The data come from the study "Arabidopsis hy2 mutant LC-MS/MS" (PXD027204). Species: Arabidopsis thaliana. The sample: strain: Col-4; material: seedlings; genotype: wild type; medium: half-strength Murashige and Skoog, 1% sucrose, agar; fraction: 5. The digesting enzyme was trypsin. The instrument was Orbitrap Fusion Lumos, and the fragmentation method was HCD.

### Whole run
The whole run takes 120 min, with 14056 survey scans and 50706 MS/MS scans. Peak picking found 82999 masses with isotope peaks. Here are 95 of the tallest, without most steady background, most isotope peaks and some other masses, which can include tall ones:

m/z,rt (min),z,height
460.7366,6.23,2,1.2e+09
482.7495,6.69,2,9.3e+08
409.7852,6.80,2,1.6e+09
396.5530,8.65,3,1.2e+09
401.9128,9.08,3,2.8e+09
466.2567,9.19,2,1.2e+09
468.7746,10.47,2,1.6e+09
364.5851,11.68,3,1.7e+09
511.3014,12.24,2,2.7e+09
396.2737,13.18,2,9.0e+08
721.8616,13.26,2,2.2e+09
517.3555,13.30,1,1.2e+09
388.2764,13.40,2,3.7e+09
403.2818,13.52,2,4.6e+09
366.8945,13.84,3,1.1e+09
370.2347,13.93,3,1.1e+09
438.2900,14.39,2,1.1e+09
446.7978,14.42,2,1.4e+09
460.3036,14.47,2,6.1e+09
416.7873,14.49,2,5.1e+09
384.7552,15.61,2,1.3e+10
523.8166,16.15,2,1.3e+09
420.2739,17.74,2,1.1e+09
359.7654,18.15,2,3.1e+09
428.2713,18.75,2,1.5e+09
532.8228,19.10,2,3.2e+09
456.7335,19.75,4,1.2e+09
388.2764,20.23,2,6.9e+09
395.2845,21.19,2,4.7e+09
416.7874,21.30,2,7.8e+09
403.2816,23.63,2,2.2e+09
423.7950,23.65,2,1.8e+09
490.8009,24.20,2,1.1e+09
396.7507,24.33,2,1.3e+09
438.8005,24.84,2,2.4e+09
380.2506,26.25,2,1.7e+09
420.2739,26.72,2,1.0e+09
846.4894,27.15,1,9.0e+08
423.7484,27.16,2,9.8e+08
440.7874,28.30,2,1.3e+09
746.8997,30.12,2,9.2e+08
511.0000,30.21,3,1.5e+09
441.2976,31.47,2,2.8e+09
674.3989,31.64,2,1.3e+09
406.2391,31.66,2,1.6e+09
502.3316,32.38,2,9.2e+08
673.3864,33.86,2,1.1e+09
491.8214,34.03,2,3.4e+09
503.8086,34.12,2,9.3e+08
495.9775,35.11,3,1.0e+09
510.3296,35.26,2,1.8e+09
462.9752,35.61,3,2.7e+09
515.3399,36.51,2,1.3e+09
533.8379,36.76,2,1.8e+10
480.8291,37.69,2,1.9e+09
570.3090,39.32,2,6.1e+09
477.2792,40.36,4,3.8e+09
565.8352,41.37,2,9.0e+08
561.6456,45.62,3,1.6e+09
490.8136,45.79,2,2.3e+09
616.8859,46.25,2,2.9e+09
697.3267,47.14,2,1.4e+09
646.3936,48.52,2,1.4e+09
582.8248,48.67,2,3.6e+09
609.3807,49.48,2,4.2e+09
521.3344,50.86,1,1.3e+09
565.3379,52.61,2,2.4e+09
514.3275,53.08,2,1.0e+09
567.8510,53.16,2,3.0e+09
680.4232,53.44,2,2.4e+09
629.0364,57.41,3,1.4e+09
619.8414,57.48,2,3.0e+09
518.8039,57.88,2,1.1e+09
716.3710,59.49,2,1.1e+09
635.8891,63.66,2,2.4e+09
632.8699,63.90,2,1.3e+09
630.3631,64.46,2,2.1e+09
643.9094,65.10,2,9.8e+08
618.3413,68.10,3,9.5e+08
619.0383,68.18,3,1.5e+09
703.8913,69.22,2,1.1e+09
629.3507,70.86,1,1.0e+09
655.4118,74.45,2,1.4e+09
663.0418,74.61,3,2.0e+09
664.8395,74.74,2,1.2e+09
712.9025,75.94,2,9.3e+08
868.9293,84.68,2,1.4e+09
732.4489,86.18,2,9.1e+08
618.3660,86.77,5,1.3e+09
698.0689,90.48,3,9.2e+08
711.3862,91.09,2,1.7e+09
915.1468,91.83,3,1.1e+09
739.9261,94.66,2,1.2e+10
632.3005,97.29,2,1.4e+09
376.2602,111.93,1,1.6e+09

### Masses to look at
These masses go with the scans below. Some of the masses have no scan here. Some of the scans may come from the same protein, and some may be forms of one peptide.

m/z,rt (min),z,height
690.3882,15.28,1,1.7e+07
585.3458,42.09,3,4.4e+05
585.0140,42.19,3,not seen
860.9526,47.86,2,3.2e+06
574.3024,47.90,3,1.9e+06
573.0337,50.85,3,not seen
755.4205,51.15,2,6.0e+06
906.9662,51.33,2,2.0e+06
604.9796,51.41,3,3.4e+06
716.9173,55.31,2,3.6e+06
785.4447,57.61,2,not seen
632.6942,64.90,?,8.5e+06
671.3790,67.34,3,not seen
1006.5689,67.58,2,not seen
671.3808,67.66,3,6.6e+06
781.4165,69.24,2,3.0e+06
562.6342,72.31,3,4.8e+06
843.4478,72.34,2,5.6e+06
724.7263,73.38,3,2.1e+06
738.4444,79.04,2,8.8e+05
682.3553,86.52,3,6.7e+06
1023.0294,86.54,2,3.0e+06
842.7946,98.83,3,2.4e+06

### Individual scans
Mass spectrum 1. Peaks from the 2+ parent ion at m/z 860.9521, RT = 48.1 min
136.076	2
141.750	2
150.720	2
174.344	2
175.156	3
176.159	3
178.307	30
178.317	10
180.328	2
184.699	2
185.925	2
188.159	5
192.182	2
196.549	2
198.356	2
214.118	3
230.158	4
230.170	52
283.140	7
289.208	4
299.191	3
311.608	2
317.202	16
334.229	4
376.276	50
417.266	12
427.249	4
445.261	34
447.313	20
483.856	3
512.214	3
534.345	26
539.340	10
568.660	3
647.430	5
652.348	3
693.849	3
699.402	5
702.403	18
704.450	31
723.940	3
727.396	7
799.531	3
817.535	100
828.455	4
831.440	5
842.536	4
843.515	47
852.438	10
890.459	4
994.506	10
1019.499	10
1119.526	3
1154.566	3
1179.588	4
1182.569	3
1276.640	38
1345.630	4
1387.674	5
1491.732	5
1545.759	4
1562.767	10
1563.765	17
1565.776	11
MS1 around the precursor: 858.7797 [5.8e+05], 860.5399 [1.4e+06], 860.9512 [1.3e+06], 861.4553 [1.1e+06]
Peak assignments: 230.170 (whole tag); 376.276 (y1); 1276.640 (y8); 445.261 (b2); 702.403 (y3); 317.202 (b1); 417.266 (a2); 539.340 (y2); 852.438 (prec-NH3 2+); 1019.499 (b7); 994.506 (y5); 283.140 (internal-QPG); 727.396 (b5); 831.440 (y4); 699.402 (a5); 1387.674 (y9-NH3); 289.208 (a1); 1345.630 (b9); 1179.588 (y7); 427.249 (b2-H2O); 890.459 (b6); 1154.566 (a8); 1182.569 (b8); 693.849 (y9-H2O 2+); 136.076 (immonium Y)
Sequences that fit:
* (+229.16)-SQPGQYEYYK(+229.16) (confidence 0.99)
From: RING-type E3 ubiquitin transferase (AT9943_LOCUS14288, A0A7G2EW26)

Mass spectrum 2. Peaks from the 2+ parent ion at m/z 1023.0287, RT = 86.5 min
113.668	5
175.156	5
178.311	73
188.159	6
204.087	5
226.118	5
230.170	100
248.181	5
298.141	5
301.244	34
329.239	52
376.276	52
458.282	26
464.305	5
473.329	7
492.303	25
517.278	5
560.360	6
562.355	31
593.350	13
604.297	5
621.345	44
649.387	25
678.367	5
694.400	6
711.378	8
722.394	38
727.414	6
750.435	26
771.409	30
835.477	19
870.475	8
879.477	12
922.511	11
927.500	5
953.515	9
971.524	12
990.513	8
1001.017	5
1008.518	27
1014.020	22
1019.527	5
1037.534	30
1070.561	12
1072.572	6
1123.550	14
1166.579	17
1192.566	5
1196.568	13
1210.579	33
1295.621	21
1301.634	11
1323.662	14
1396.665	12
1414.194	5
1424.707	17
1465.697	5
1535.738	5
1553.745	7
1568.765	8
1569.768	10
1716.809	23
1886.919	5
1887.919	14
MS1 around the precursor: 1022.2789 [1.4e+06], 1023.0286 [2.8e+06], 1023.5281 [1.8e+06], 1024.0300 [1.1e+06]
Peak assignments: 230.170 (whole tag); 376.276 (y1); 329.239 (b1); 621.345 (b3); 722.394 (b4); 301.244 (a1); 1210.579 (y8); 562.355 (y2); 1037.534 (b7); 1008.518 (y6); 750.435 (y4); 649.387 (y3); 492.303 (b2); 1716.809 (y12); 1014.020 (prec-H2O 2+); 1295.621 (b9); 835.477 (b5); 1166.579 (b8); 1424.707 (y10); 1323.662 (y9); 1123.550 (y7); 593.350 (a3); 1396.665 (b10); 879.477 (y5); 922.511 (b6); 990.513 (y6-H2O); 1553.745 (y11); 694.400 (a4); 464.305 (a2); 1535.738 (y11-H2O); 1465.697 (b11-H2O); 1192.566 (y8-H2O); 1019.527 (b7-H2O)
Sequences that fit:
* (+229.16)-VYETLSDEETSWK(+229.16) (confidence 0.99)
From: PLAC8 family protein (Q8LE00)

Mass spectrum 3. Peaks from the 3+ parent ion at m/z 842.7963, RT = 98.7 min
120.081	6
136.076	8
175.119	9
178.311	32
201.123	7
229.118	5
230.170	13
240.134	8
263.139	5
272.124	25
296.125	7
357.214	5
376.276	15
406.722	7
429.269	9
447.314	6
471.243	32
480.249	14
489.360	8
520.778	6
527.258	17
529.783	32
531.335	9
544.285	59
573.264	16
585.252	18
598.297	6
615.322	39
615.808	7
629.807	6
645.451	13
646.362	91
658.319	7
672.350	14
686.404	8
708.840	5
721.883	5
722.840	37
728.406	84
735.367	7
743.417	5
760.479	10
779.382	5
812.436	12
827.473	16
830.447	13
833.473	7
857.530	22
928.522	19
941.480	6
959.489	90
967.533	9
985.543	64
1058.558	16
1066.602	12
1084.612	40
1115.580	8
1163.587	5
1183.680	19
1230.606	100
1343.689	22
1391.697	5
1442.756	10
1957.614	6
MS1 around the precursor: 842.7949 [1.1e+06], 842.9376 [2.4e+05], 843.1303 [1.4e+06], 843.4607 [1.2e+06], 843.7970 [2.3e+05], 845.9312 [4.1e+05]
Peak assignments: 1230.606 (b10); 646.362 (b4); 959.489 (b7); 728.406 (y7); 985.543 (y10); 544.285 (y5); 1084.612 (y11); 615.322 (y6); 272.124 (internal-VGD); 1343.689 (b11); 1183.680 (y12); 928.522 (y9); 585.252 (internal-PSEVGD); 527.258 (y5-NH3); 827.473 (y8); 1058.558 (b8); 830.447 (b6); 230.170 (whole tag); 812.436 (b6-H2O); 1066.602 (y11-H2O); 1442.756 (b12); 531.335 (b3); 175.119 (y1); 967.533 (y10-H2O); 1115.580 (b9); 201.123 (internal-SL); 598.297 (y6-NH3); 941.480 (b7-H2O); 229.118 (internal-LD); 743.417 (b5); 357.214 (internal-VVGT)
Sequences that fit:
* (+229.16)-TSLDPSEVGDIVVGTVIAPGSQR (confidence 0.99)
From: 3-ketoacyl-CoA thiolase 5, peroxisomal (KAT5, Q570C8)

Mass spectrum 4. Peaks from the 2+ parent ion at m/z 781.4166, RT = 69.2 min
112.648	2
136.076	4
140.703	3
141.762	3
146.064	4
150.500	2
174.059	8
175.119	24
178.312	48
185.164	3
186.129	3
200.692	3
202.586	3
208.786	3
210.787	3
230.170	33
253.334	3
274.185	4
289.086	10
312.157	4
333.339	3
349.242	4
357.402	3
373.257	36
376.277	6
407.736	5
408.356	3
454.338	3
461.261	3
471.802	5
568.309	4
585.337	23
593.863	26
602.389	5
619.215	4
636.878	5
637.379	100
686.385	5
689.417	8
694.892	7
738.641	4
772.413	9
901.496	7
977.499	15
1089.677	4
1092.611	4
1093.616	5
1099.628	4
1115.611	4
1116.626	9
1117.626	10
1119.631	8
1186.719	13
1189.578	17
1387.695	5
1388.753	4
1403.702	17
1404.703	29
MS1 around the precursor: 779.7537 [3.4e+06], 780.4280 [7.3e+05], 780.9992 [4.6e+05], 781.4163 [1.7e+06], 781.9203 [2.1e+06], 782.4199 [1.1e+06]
Peak assignments: 637.379 (y9 2+); 373.257 (y3); 230.170 (whole tag); 593.863 (y8 2+); 175.119 (y1); 585.337 (y5); 1189.578 (b8); 977.499 (b6); 1186.719 (y8); 289.086 (b2); 772.413 (prec-H2O 2+); 689.417 (internal-SPFK(+229.16)); 174.059 (b1); 694.892 (y10 2+); 471.802 (y6 2+); 602.389 (internal-PFK(+229.16)); 686.385 (y10-NH3 2+); 568.309 (y5-NH3); 146.064 (a1); 312.157 (internal-PDV); 274.185 (y2)
Sequences that fit:
* (+42.01)-MDSPFK(+229.16)PDVVR (confidence 0.99)
From: Peroxisomal 2,4-dienoyl-CoA reductase [(3E)-enoyl-CoA-producing] (At3g12800, Q9LTV6)

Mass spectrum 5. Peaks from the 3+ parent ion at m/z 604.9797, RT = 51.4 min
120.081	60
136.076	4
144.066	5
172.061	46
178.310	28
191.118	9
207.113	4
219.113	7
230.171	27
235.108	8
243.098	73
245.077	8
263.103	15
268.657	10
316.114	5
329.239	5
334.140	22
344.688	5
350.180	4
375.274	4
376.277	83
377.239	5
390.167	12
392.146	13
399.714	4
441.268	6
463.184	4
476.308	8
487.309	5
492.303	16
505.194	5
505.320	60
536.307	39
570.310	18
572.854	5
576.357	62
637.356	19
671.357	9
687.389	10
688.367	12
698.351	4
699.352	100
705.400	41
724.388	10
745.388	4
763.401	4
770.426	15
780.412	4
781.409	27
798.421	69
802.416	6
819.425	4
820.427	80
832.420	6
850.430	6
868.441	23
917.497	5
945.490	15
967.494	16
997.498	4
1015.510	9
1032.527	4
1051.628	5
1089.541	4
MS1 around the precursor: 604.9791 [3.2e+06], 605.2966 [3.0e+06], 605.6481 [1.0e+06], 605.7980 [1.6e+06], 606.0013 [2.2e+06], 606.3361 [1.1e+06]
Peak assignments: 699.352 (b5); 376.277 (y1); 798.421 (b6); 120.081 (immonium F); 536.307 (y2); 781.409 (y5); 230.171 (whole tag); 868.441 (y6); 637.356 (y3); 570.310 (b4); 945.490 (b7); 770.426 (a6); 268.657 (y2 2+); 724.388 (y4); 671.357 (a5); 1015.510 (y7); 235.108 (internal-FS); 850.430 (y6-H2O); 441.268 (b3); 316.114 (internal-GEE); 917.497 (a7); 997.498 (y7-H2O); 763.401 (y5-H2O); 207.113 (internal-FS-CO); 1032.527 (b8); 780.412 (b6-H2O); 1089.541 (b9)
Sequences that fit:
* (+229.16)-GPGEEVFSGSTC(+57.02)K(+229.16) (confidence 0.99)
From: ATPase 3, plasma membrane-type (AHA3, P20431)

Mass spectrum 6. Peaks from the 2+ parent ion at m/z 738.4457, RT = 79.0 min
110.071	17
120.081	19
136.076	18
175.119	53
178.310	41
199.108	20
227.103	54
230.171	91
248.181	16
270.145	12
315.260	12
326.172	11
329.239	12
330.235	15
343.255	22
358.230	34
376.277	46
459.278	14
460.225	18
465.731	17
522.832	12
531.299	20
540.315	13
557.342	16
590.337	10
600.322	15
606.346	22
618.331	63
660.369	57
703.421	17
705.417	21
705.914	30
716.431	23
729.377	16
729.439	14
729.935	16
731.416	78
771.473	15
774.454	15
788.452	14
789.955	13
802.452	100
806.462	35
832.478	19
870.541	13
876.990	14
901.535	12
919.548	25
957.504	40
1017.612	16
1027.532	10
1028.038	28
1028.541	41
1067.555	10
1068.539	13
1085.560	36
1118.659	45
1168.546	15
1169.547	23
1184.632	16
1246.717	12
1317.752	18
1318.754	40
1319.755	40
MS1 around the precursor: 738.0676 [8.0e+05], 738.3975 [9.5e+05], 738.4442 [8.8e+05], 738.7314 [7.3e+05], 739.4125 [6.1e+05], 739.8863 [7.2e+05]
Peak assignments: 230.171 (whole tag); 175.119 (y1); 1118.659 (y10); 806.462 (b5); 358.230 (b1); 919.548 (b6); 606.346 (b3); 705.417 (b4); 120.081 (immonium F); 729.935 (prec-NH3 2+); 557.342 (y5); 1017.612 (y9); 330.235 (a1); 771.473 (y7); 788.452 (b5-H2O); 459.278 (b2); 729.439 (prec-H2O 2+); 870.541 (y8); 540.315 (y5-NH3); 901.535 (b6-H2O); 270.145 (internal-PAT)
Sequences that fit:
* (+229.16)-QTFVTIPATLR (confidence 0.99)
From: Peroxidase 73 (PER73, Q43873)

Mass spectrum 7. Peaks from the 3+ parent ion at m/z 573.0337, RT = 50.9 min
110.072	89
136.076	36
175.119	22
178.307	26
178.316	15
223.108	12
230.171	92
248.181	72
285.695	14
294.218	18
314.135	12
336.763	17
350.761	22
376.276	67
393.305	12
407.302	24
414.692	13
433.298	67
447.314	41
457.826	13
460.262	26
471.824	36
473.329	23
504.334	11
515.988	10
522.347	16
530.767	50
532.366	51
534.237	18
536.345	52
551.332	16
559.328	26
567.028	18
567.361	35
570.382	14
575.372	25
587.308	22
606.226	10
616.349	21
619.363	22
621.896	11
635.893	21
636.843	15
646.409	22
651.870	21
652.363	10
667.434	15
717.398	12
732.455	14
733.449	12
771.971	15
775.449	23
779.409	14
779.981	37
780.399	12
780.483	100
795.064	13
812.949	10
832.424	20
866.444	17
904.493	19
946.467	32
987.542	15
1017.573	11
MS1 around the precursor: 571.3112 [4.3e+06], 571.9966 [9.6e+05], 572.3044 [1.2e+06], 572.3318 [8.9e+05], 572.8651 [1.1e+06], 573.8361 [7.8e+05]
Peak assignments: 230.171 (whole tag); 376.276 (y1); 536.345 (b5 2+); 447.314 (y2); 471.824 (b4 2+); 567.361 (prec-NH3 3+); 575.372 (y3); 407.302 (b3 2+); 775.449 (y5); 350.761 (b2 2+); 646.409 (y4); 635.893 (b7 2+); 904.493 (y6); 567.028 (prec-H2O 3+); 294.218 (b1 2+); 1017.573 (y7)
Sequences that fit:
* (+229.16)-K(+229.16)ILEEAQAK(+229.16) (confidence 0.99)
From: hypothetical protein (AT9943_LOCUS16536, A0A7G2F559)

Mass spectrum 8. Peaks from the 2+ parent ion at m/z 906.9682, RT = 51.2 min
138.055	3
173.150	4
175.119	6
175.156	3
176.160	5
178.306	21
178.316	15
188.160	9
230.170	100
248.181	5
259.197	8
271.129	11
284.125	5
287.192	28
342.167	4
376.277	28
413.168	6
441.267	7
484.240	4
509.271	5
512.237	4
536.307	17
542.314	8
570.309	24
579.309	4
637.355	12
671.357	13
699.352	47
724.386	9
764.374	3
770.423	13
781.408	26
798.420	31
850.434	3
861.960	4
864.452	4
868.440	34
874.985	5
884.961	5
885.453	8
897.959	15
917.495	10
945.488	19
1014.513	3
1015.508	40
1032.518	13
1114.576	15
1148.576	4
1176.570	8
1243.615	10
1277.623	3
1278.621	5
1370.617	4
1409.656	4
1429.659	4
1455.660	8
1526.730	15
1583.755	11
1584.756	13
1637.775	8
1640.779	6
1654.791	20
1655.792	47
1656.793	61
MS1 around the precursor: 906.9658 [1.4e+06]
Same neutral mass as scan 5, at another charge and at about the same time. The peaks in common include that scan's b8, y1, y2, y3, y4, y5, y6 and y7.
Peak assignments: 230.170 (whole tag); 699.352 (b5); 1015.508 (y7); 868.440 (y6); 798.420 (b6); 287.192 (b1); 376.277 (y1); 781.408 (y5); 570.309 (b4); 945.488 (b7); 536.307 (y2); 897.959 (prec-H2O 2+); 1114.576 (y8); 1526.730 (y12); 671.357 (a5); 770.423 (a6); 1032.518 (b8); 637.355 (y3); 917.495 (a7); 1243.615 (y9); 724.386 (y4); 542.314 (a4); 259.197 (a1); 1176.570 (b10); 441.267 (b3); 413.168 (internal-PGEE); 284.125 (internal-PGE); 1278.621 (b11 isotope); 512.237 (internal-PGEEV); 1148.576 (a10); 764.374 (y5-NH3); 1277.623 (b11); 850.434 (y6-H2O); 1014.513 (b8-H2O)
Sequences that fit:
* (+229.16)-GPGEEVFSGSTC(+57.02)K(+229.16) (confidence 0.99)
From: ATPase 3, plasma membrane-type (AHA3, P20431)

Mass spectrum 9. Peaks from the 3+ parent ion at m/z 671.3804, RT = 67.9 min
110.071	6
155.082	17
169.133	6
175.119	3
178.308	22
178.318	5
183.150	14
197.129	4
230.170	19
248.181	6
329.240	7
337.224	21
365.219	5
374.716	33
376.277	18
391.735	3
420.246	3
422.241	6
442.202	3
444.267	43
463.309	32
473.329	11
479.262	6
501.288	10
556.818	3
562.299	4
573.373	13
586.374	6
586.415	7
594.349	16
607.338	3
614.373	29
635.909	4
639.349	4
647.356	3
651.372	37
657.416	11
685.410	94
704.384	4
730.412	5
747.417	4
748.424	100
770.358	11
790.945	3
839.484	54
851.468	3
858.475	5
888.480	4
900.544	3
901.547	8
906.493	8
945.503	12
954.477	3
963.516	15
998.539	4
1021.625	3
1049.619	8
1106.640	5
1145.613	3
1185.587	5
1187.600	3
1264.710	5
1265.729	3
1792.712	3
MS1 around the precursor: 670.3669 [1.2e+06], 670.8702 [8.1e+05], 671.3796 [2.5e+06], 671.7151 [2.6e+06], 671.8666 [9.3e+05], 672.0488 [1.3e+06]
Peak assignments: 748.424 (y5); 685.410 (b5); 839.484 (b7); 444.267 (b2); 651.372 (y4); 374.716 (y5 2+); 463.309 (y2); 614.373 (b4); 230.170 (whole tag); 376.277 (y1); 155.082 (internal-PG); 594.349 (y3); 963.516 (y8); 945.503 (y8-H2O); 657.416 (a5); 501.288 (b3); 1049.619 (b9); 906.493 (y7); 329.240 (b1); 422.241 (internal-PGPIG); 586.374 (a4); 479.262 (internal-PGPIGG); 1264.710 (b12); 365.219 (internal-PGPI); 1106.640 (b10); 730.412 (y5-H2O); 888.480 (y7-H2O); 747.417 (y14-H2O 2+); 1021.625 (a9)
Sequences that fit:
* (+229.16)-VN(+0.98)GIAPGPIGGTPGMSK(+229.16) (confidence 0.99)
From: Peroxisomal 2,4-dienoyl-CoA reductase [(3E)-enoyl-CoA-producing] (At3g12800, Q9LTV6)

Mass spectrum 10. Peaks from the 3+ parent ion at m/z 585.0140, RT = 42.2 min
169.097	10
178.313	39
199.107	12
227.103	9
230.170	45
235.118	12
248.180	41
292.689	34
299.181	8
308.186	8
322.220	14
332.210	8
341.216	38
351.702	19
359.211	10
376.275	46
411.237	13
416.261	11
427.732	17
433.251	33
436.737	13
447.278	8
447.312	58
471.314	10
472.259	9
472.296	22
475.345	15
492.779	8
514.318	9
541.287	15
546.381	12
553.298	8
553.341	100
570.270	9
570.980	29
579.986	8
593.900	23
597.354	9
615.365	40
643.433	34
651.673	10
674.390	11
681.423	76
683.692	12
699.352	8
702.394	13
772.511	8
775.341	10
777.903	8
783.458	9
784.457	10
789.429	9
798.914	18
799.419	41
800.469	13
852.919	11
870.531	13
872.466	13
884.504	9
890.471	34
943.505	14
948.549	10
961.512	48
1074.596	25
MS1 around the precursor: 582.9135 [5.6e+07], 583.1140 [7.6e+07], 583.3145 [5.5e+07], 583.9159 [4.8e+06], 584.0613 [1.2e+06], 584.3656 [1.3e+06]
Peak assignments: 376.275 (y1); 230.170 (whole tag); 615.365 (b4); 643.433 (y4); 475.345 (y2); 322.220 (y4 2+); 546.381 (y3); 514.318 (b3); 597.354 (b4-H2O); 884.504 (b7); 783.458 (b6)
Sequences that fit:
* (+229.16)-QGVTPATPEPAVK(+229.16) (confidence 0.99)
From: tRNA ligase 1 (RNL, Q0WL81)
Another precursor seems to contribute: (+229.16)-GQSLSSTALPHAK(+229.16) [z=3] - 447.312 (y2); 681.423 (y4); 702.394 (b5); 789.429 (b6); 890.471 (b7); 961.512 (b8); 1074.596 (b9)

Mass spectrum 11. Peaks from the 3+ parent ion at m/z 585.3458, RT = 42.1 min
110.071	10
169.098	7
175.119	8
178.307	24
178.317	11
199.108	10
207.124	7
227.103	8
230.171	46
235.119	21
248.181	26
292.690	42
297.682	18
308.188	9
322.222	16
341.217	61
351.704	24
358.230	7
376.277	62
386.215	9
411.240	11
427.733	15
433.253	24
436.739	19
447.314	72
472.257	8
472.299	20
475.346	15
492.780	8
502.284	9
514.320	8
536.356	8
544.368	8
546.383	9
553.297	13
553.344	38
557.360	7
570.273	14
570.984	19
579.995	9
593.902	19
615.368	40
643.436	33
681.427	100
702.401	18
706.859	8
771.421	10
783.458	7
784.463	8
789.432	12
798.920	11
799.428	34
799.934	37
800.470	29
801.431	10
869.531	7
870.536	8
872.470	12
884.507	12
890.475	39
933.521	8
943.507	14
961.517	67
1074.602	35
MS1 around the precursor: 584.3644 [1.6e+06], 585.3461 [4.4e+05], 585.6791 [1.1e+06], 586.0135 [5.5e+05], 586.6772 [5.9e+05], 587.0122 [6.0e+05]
Peak assignments: 376.277 (y1); 230.171 (whole tag); 615.368 (b4); 643.436 (y4); 322.222 (y4 2+); 475.346 (y2); 884.507 (b7); 546.383 (y3); 870.536 (y6 isotope); 514.320 (b3); 784.463 (b6 isotope); 358.230 (b1); 783.458 (b6); 869.531 (y6)
Sequences that fit:
* (+229.16)-QGVTPATPEPAVK(+229.16) picked at isotope +1 (confidence 0.90)
From: tRNA ligase 1 (RNL, Q0WL81)

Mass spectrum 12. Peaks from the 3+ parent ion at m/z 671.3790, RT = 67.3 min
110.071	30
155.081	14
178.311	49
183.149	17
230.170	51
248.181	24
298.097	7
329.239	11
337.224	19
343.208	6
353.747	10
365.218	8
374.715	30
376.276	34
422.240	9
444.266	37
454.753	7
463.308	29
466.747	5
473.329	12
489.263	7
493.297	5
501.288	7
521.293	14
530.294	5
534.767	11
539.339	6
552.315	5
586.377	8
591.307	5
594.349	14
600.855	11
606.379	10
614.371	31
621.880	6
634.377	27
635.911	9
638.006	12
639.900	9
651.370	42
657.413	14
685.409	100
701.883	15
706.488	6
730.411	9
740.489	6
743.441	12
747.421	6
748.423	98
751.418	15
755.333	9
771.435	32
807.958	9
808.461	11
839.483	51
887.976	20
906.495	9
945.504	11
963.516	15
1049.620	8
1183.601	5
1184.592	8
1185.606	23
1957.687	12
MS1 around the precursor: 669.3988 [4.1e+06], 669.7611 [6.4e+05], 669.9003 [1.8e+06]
The same precursor as scan 9. The peaks in common include that scan's y1, y2, y3, y4, y5, y5 2+, y7 and y8.
Peak assignments: 685.409 (b5); 748.423 (y5); 230.170 (whole tag); 839.483 (b7); 651.370 (y4); 444.266 (b2); 376.276 (y1); 614.371 (b4); 374.715 (y5 2+); 463.308 (y2); 963.516 (y8); 155.081 (internal-PG); 594.349 (y3); 657.413 (a5); 945.504 (y8-H2O); 329.239 (b1); 422.240 (internal-PGPIG); 906.495 (y7); 730.411 (y5-H2O); 1049.620 (b9); 365.218 (internal-PGPI); 586.377 (a4); 501.288 (b3); 747.421 (y14-H2O 2+); 530.294 (y9-NH3 2+)
Sequences that fit:
* (+229.16)-VN(+0.98)GIAPGPIGGTPGMSK(+229.16) (confidence 0.99)
From: Peroxisomal 2,4-dienoyl-CoA reductase [(3E)-enoyl-CoA-producing] (At3g12800, Q9LTV6)

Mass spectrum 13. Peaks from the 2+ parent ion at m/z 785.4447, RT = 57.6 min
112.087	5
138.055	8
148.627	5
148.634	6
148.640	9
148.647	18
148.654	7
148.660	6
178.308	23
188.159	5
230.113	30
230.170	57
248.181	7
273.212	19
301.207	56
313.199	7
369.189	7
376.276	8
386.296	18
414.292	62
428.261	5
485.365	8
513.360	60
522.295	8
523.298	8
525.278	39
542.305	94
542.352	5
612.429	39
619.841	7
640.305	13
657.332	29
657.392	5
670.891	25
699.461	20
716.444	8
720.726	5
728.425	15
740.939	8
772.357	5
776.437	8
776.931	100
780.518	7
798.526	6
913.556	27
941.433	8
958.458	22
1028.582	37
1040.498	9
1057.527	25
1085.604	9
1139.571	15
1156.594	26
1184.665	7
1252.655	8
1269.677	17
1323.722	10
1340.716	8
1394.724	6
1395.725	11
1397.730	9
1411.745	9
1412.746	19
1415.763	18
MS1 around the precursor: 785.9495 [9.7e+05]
Peak assignments: 776.931 (prec-NH3 2+); 542.305 (y5); 414.292 (b2); 513.360 (b3); 230.170 (whole tag); 301.207 (b1); 612.429 (b4); 525.278 (y5-NH3); 1028.582 (b8); 230.113 (y2); 657.332 (y6); 913.556 (b7); 1156.594 (y11); 670.891 (b11 2+); 1057.527 (y10); 958.458 (y9); 699.461 (b5); 273.212 (a1); 386.296 (a2); 1269.677 (y12); 1139.571 (y11-NH3); 640.305 (y6-NH3); 1040.498 (y10-NH3); 1085.604 (b9); 776.437 (prec-H2O 2+); 1252.655 (y12-NH3); 941.433 (y9-NH3); 485.365 (a3); 313.199 (internal-GVR); 369.189 (y3-NH3); 780.518 (b6-H2O); 1184.665 (b10); 798.526 (b6); 112.087 (immonium R-NH3); 772.357 (y7)
Sequences that fit:
* (+229.16)-AIVVSVDDGVRPN (confidence 0.99)
From: 3-ketoacyl-CoA thiolase 5, peroxisomal (KAT5, Q570C8)

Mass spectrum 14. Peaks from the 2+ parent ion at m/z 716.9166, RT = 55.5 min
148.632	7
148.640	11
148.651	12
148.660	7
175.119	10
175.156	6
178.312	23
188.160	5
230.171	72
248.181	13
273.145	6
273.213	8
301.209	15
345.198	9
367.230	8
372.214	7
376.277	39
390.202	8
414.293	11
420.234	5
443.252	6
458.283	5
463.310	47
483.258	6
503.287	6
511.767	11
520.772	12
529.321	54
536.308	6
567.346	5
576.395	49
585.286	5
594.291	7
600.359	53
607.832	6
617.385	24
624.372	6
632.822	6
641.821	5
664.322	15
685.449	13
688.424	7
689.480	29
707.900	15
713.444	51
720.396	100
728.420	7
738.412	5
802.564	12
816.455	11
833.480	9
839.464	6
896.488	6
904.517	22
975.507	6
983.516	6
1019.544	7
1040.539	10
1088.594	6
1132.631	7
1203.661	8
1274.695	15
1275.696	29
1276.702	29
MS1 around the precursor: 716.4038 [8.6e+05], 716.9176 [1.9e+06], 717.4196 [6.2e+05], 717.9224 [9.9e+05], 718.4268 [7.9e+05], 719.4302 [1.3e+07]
Peak assignments: 720.396 (y4); 230.171 (whole tag); 529.321 (b3); 600.359 (b4); 713.444 (b5); 376.277 (y1); 904.517 (y6); 301.209 (b1); 685.449 (a5); 414.293 (b2); 816.455 (y5-NH3); 833.480 (y5); 273.213 (a1); 1019.544 (y7); 1132.631 (y8); 536.308 (y2)
Sequences that fit:
* (+229.16)-ALDAIPSC(+57.02)K(+229.16) (confidence 0.99)
From: Peroxidase 73 (PER73, Q43873)

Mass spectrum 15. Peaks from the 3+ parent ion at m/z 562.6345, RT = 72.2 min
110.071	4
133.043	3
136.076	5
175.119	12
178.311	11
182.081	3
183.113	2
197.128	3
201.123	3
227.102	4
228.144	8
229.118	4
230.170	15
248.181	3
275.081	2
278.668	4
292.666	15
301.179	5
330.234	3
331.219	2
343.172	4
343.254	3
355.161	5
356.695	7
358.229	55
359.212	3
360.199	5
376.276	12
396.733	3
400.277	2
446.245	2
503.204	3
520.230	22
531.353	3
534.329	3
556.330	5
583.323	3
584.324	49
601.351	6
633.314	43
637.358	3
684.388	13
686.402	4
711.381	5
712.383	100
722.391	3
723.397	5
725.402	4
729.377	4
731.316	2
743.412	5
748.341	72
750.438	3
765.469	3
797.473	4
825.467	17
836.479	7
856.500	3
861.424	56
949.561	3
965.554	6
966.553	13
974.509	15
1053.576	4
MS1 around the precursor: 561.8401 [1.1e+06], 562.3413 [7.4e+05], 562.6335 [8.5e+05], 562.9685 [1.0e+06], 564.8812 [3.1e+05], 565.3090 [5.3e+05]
Peak assignments: 712.383 (b5); 748.341 (y6); 861.424 (y7); 358.229 (b2); 584.324 (b4); 633.314 (y5); 520.230 (y4); 825.467 (b6); 974.509 (y8); 230.170 (whole tag); 684.388 (a5); 175.119 (y1); 228.144 (y2-H2O); 556.330 (a4); 355.161 (internal-PEQ); 360.199 (y3); 797.473 (a6); 227.102 (internal-PE); 1053.576 (b8); 229.118 (internal-LD); 343.172 (y3-NH3); 330.234 (a2); 503.204 (y4-NH3); 201.123 (internal-LD-CO); 133.043 (immonium C(cam)); 731.316 (y6-NH3); 275.081 (internal-C(+57.02)N)
Sequences that fit:
* (+229.16)-GAPEQILDLC(+57.02)NAR (confidence 0.99)
From: ATPase 3, plasma membrane-type (AHA3, P20431)

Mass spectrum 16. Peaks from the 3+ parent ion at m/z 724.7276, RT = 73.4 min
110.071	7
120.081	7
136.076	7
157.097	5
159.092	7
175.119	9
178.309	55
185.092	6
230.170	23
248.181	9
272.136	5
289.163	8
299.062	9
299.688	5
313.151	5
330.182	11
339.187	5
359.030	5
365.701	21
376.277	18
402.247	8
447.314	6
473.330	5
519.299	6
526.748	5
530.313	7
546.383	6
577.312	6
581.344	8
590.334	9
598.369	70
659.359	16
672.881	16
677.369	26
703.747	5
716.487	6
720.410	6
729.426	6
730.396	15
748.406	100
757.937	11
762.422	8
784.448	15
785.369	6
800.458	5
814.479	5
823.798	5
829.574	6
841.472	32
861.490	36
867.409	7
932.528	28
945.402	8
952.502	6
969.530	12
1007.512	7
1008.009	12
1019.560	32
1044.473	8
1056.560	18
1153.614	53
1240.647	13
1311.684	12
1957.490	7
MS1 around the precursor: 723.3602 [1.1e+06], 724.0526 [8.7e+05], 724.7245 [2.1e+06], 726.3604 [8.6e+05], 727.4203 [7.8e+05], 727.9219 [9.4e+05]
Peak assignments: 748.406 (b6); 598.369 (y5); 1153.614 (y10); 861.490 (b7); 1019.560 (b9); 841.472 (y7); 932.528 (b8); 677.369 (b5); 230.170 (whole tag); 1056.560 (y9); 659.359 (b5-H2O); 730.396 (b6-H2O); 784.448 (y6); 1240.647 (y11); 969.530 (y8); 1311.684 (y12); 175.119 (y1); 590.334 (b4); 402.247 (y3); 289.163 (y2); 581.344 (y5-NH3); 159.092 (immonium W); 185.092 (internal-SP); 519.299 (b3); 720.410 (a6); 577.312 (y10 2+); 952.502 (y8-NH3); 157.097 (internal-SP-CO); 299.688 (y5 2+); 272.136 (y2-NH3); 313.151 (internal-PSQ)
Sequences that fit:
* (+229.16)-TSTASAIASPSQGWPVINR (confidence 0.99)
From: RING-type E3 ubiquitin transferase (AT9943_LOCUS14288, A0A7G2EW26)

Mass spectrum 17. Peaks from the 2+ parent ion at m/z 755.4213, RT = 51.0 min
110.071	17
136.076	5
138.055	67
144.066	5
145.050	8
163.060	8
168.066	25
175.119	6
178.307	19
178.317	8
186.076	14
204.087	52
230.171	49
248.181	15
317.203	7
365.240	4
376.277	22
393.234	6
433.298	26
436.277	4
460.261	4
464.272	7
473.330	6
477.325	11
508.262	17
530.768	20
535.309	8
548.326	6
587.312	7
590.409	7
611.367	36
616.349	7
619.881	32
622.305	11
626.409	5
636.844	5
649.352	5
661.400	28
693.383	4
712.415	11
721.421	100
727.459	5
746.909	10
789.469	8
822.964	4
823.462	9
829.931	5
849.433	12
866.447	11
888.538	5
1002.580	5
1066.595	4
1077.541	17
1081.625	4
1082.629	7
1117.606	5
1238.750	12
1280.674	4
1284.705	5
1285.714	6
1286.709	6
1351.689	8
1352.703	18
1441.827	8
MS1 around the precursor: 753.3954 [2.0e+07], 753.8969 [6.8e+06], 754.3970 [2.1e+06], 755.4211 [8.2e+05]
Peak assignments: nothing assigned
Sequences that fit: unidentified

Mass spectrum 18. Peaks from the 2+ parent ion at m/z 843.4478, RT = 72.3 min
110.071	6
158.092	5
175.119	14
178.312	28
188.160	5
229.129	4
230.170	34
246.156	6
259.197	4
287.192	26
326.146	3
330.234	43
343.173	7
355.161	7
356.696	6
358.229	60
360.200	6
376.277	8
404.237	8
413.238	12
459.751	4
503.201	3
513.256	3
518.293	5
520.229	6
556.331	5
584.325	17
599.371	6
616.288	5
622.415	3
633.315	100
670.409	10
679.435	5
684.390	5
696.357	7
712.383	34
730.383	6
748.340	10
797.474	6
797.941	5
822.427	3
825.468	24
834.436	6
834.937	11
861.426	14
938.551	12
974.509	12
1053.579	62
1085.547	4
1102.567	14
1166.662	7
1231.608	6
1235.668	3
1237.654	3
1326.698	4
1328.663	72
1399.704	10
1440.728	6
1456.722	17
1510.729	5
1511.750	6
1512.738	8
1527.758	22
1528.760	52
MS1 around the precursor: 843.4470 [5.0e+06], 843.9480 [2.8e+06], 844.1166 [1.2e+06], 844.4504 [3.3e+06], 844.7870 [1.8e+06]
The same neutral mass as scan 15, at another charge and at about the same time. Recurring here: scan 15's b8, y1, y3, y4, y5, y6, y7 and y8.
Peak assignments: 633.315 (y5); 1328.663 (y11); 1053.579 (b8); 358.229 (b2); 330.234 (a2); 712.383 (b5); 230.170 (whole tag); 287.192 (b1); 825.468 (b6); 584.325 (b4); 861.426 (y7); 175.119 (y1); 1102.567 (y9); 938.551 (b7); 974.509 (y8); 834.937 (prec-NH3 2+); 748.340 (y6); 1399.704 (y12); 343.173 (y3-NH3); 1166.662 (b9); 355.161 (internal-PEQ); 696.357 (internal-PEQILD); 1231.608 (y10); 246.156 (y2); 834.436 (prec-H2O 2+); 520.229 (y4); 797.474 (a6); 360.200 (y3); 1440.728 (b11); 684.390 (a5); 556.331 (a4); 158.092 (y1-NH3); 616.288 (y5-NH3); 259.197 (a1); 1326.698 (b10); 1085.547 (y9-NH3); 229.129 (y2-NH3); 503.201 (y4-NH3)
Sequences that fit:
* (+229.16)-GAPEQILDLC(+57.02)NAR (confidence 0.99)
From: ATPase 3, plasma membrane-type (AHA3, P20431)

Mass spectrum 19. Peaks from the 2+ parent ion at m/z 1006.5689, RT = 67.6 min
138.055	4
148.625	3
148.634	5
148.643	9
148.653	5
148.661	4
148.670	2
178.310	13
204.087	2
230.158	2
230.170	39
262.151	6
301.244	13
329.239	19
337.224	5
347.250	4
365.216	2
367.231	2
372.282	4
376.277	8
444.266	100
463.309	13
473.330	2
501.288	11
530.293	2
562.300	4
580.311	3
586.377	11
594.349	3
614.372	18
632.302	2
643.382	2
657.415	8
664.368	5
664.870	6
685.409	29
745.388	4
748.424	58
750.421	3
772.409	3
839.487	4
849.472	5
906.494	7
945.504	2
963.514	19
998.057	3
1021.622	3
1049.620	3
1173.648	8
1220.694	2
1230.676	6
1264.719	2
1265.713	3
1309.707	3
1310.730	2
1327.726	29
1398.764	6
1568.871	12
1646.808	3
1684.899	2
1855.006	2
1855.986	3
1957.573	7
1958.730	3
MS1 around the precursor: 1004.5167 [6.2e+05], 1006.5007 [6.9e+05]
Same neutral mass as scan 9, in a different charge state and at about the same time. Shared peaks include scan 9's b9, b12, y1, y2, y3, y5, y7 and y8.
Peak assignments: 444.266 (b2); 748.424 (y5); 230.170 (whole tag); 685.409 (b5); 1327.726 (y12); 329.239 (b1); 963.514 (y8); 614.372 (b4); 301.244 (a1); 463.309 (y2); 1568.871 (y15); 586.377 (a4); 501.288 (b3); 376.277 (y1); 657.415 (a5); 1173.648 (y10); 906.494 (y7); 664.870 (y12 2+ isotope); 1230.676 (y11); 1398.764 (y13); 849.472 (y6); 664.368 (y12 2+); 839.487 (b7); 1049.620 (b9); 594.349 (y3); 1021.622 (a9); 1265.713 (b12 isotope); 1309.707 (y12-H2O); 998.057 (prec-NH3 2+); 1264.719 (b12); 945.504 (y8-H2O); 530.293 (y9-NH3 2+); 365.216 (internal-PGPI)
Sequences that fit:
* (+229.16)-VN(+0.98)GIAPGPIGGTPGMSK(+229.16) (confidence 0.99)
From: Peroxisomal 2,4-dienoyl-CoA reductase [(3E)-enoyl-CoA-producing] (At3g12800, Q9LTV6)

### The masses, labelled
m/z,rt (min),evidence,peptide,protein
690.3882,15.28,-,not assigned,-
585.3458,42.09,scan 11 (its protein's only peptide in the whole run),(+229.16)-QGVTPATPEPAVK(+229.16) picked at isotope +1,RNL (rests on one peptide)
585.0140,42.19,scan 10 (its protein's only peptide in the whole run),(+229.16)-QGVTPATPEPAVK(+229.16),RNL (rests on one peptide)
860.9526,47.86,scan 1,(+229.16)-SQPGQYEYYK(+229.16),RING-type E3 ubiquitin transferase (A0A7G2EW26)
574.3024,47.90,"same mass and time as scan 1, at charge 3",(+229.16)-SQPGQYEYYK(+229.16),RING-type E3 ubiquitin transferase (A0A7G2EW26)
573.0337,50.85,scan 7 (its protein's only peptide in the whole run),(+229.16)-K(+229.16)ILEEAQAK(+229.16),hypothetical protein (A0A7G2F559) (rests on one peptide)
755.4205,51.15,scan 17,not assigned,-
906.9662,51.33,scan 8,(+229.16)-GPGEEVFSGSTC(+57.02)K(+229.16),AHA3
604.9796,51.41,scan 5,(+229.16)-GPGEEVFSGSTC(+57.02)K(+229.16),AHA3
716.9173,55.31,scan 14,(+229.16)-ALDAIPSC(+57.02)K(+229.16),PER73
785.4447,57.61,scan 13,(+229.16)-AIVVSVDDGVRPN,KAT5
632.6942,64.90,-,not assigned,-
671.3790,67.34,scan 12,(+229.16)-VN(+0.98)GIAPGPIGGTPGMSK(+229.16),At3g12800
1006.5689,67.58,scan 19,(+229.16)-VN(+0.98)GIAPGPIGGTPGMSK(+229.16),At3g12800
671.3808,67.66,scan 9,(+229.16)-VN(+0.98)GIAPGPIGGTPGMSK(+229.16),At3g12800
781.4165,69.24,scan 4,(+42.01)-MDSPFK(+229.16)PDVVR,At3g12800
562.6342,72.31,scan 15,(+229.16)-GAPEQILDLC(+57.02)NAR,AHA3
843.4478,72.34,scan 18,(+229.16)-GAPEQILDLC(+57.02)NAR,AHA3
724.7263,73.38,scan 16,(+229.16)-TSTASAIASPSQGWPVINR,RING-type E3 ubiquitin transferase (A0A7G2EW26)
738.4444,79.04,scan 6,(+229.16)-QTFVTIPATLR,PER73
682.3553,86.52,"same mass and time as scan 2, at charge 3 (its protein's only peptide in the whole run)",(+229.16)-VYETLSDEETSWK(+229.16),PLAC8 family protein (Q8LE00) (rests on one peptide)
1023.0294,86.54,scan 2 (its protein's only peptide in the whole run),(+229.16)-VYETLSDEETSWK(+229.16),PLAC8 family protein (Q8LE00) (rests on one peptide)
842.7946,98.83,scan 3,(+229.16)-TSLDPSEVGDIVVGTVIAPGSQR,KAT5

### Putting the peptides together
- Scans 1 and 16: 2 peptides of RING-type E3 ubiquitin transferase (AT9943_LOCUS14288, A0A7G2EW26). These scans cover residues 230-239 and 442-460 of its 812 residues.
- Scans 3 and 13: 2 peptides of 3-ketoacyl-CoA thiolase 5, peroxisomal (KAT5, Q570C8). These scans cover residues 89-111 and 256-268 of its 457 residues.
- Scans 4, 9, 12 and 19: 2 peptides of Peroxisomal 2,4-dienoyl-CoA reductase [(3E)-enoyl-CoA-producing] (At3g12800, Q9LTV6). These scans cover residues 1-11 and 195-211 of its 298 residues.
- Scans 5, 8, 15 and 18: 2 peptides of ATPase 3, plasma membrane-type (AHA3, P20431). These scans cover residues 192-204 and 425-437 of its 949 residues.
- Scans 6 and 14: 2 peptides of Peroxidase 73 (PER73, Q43873). These scans cover residues 53-63 and 112-120 of its 329 residues.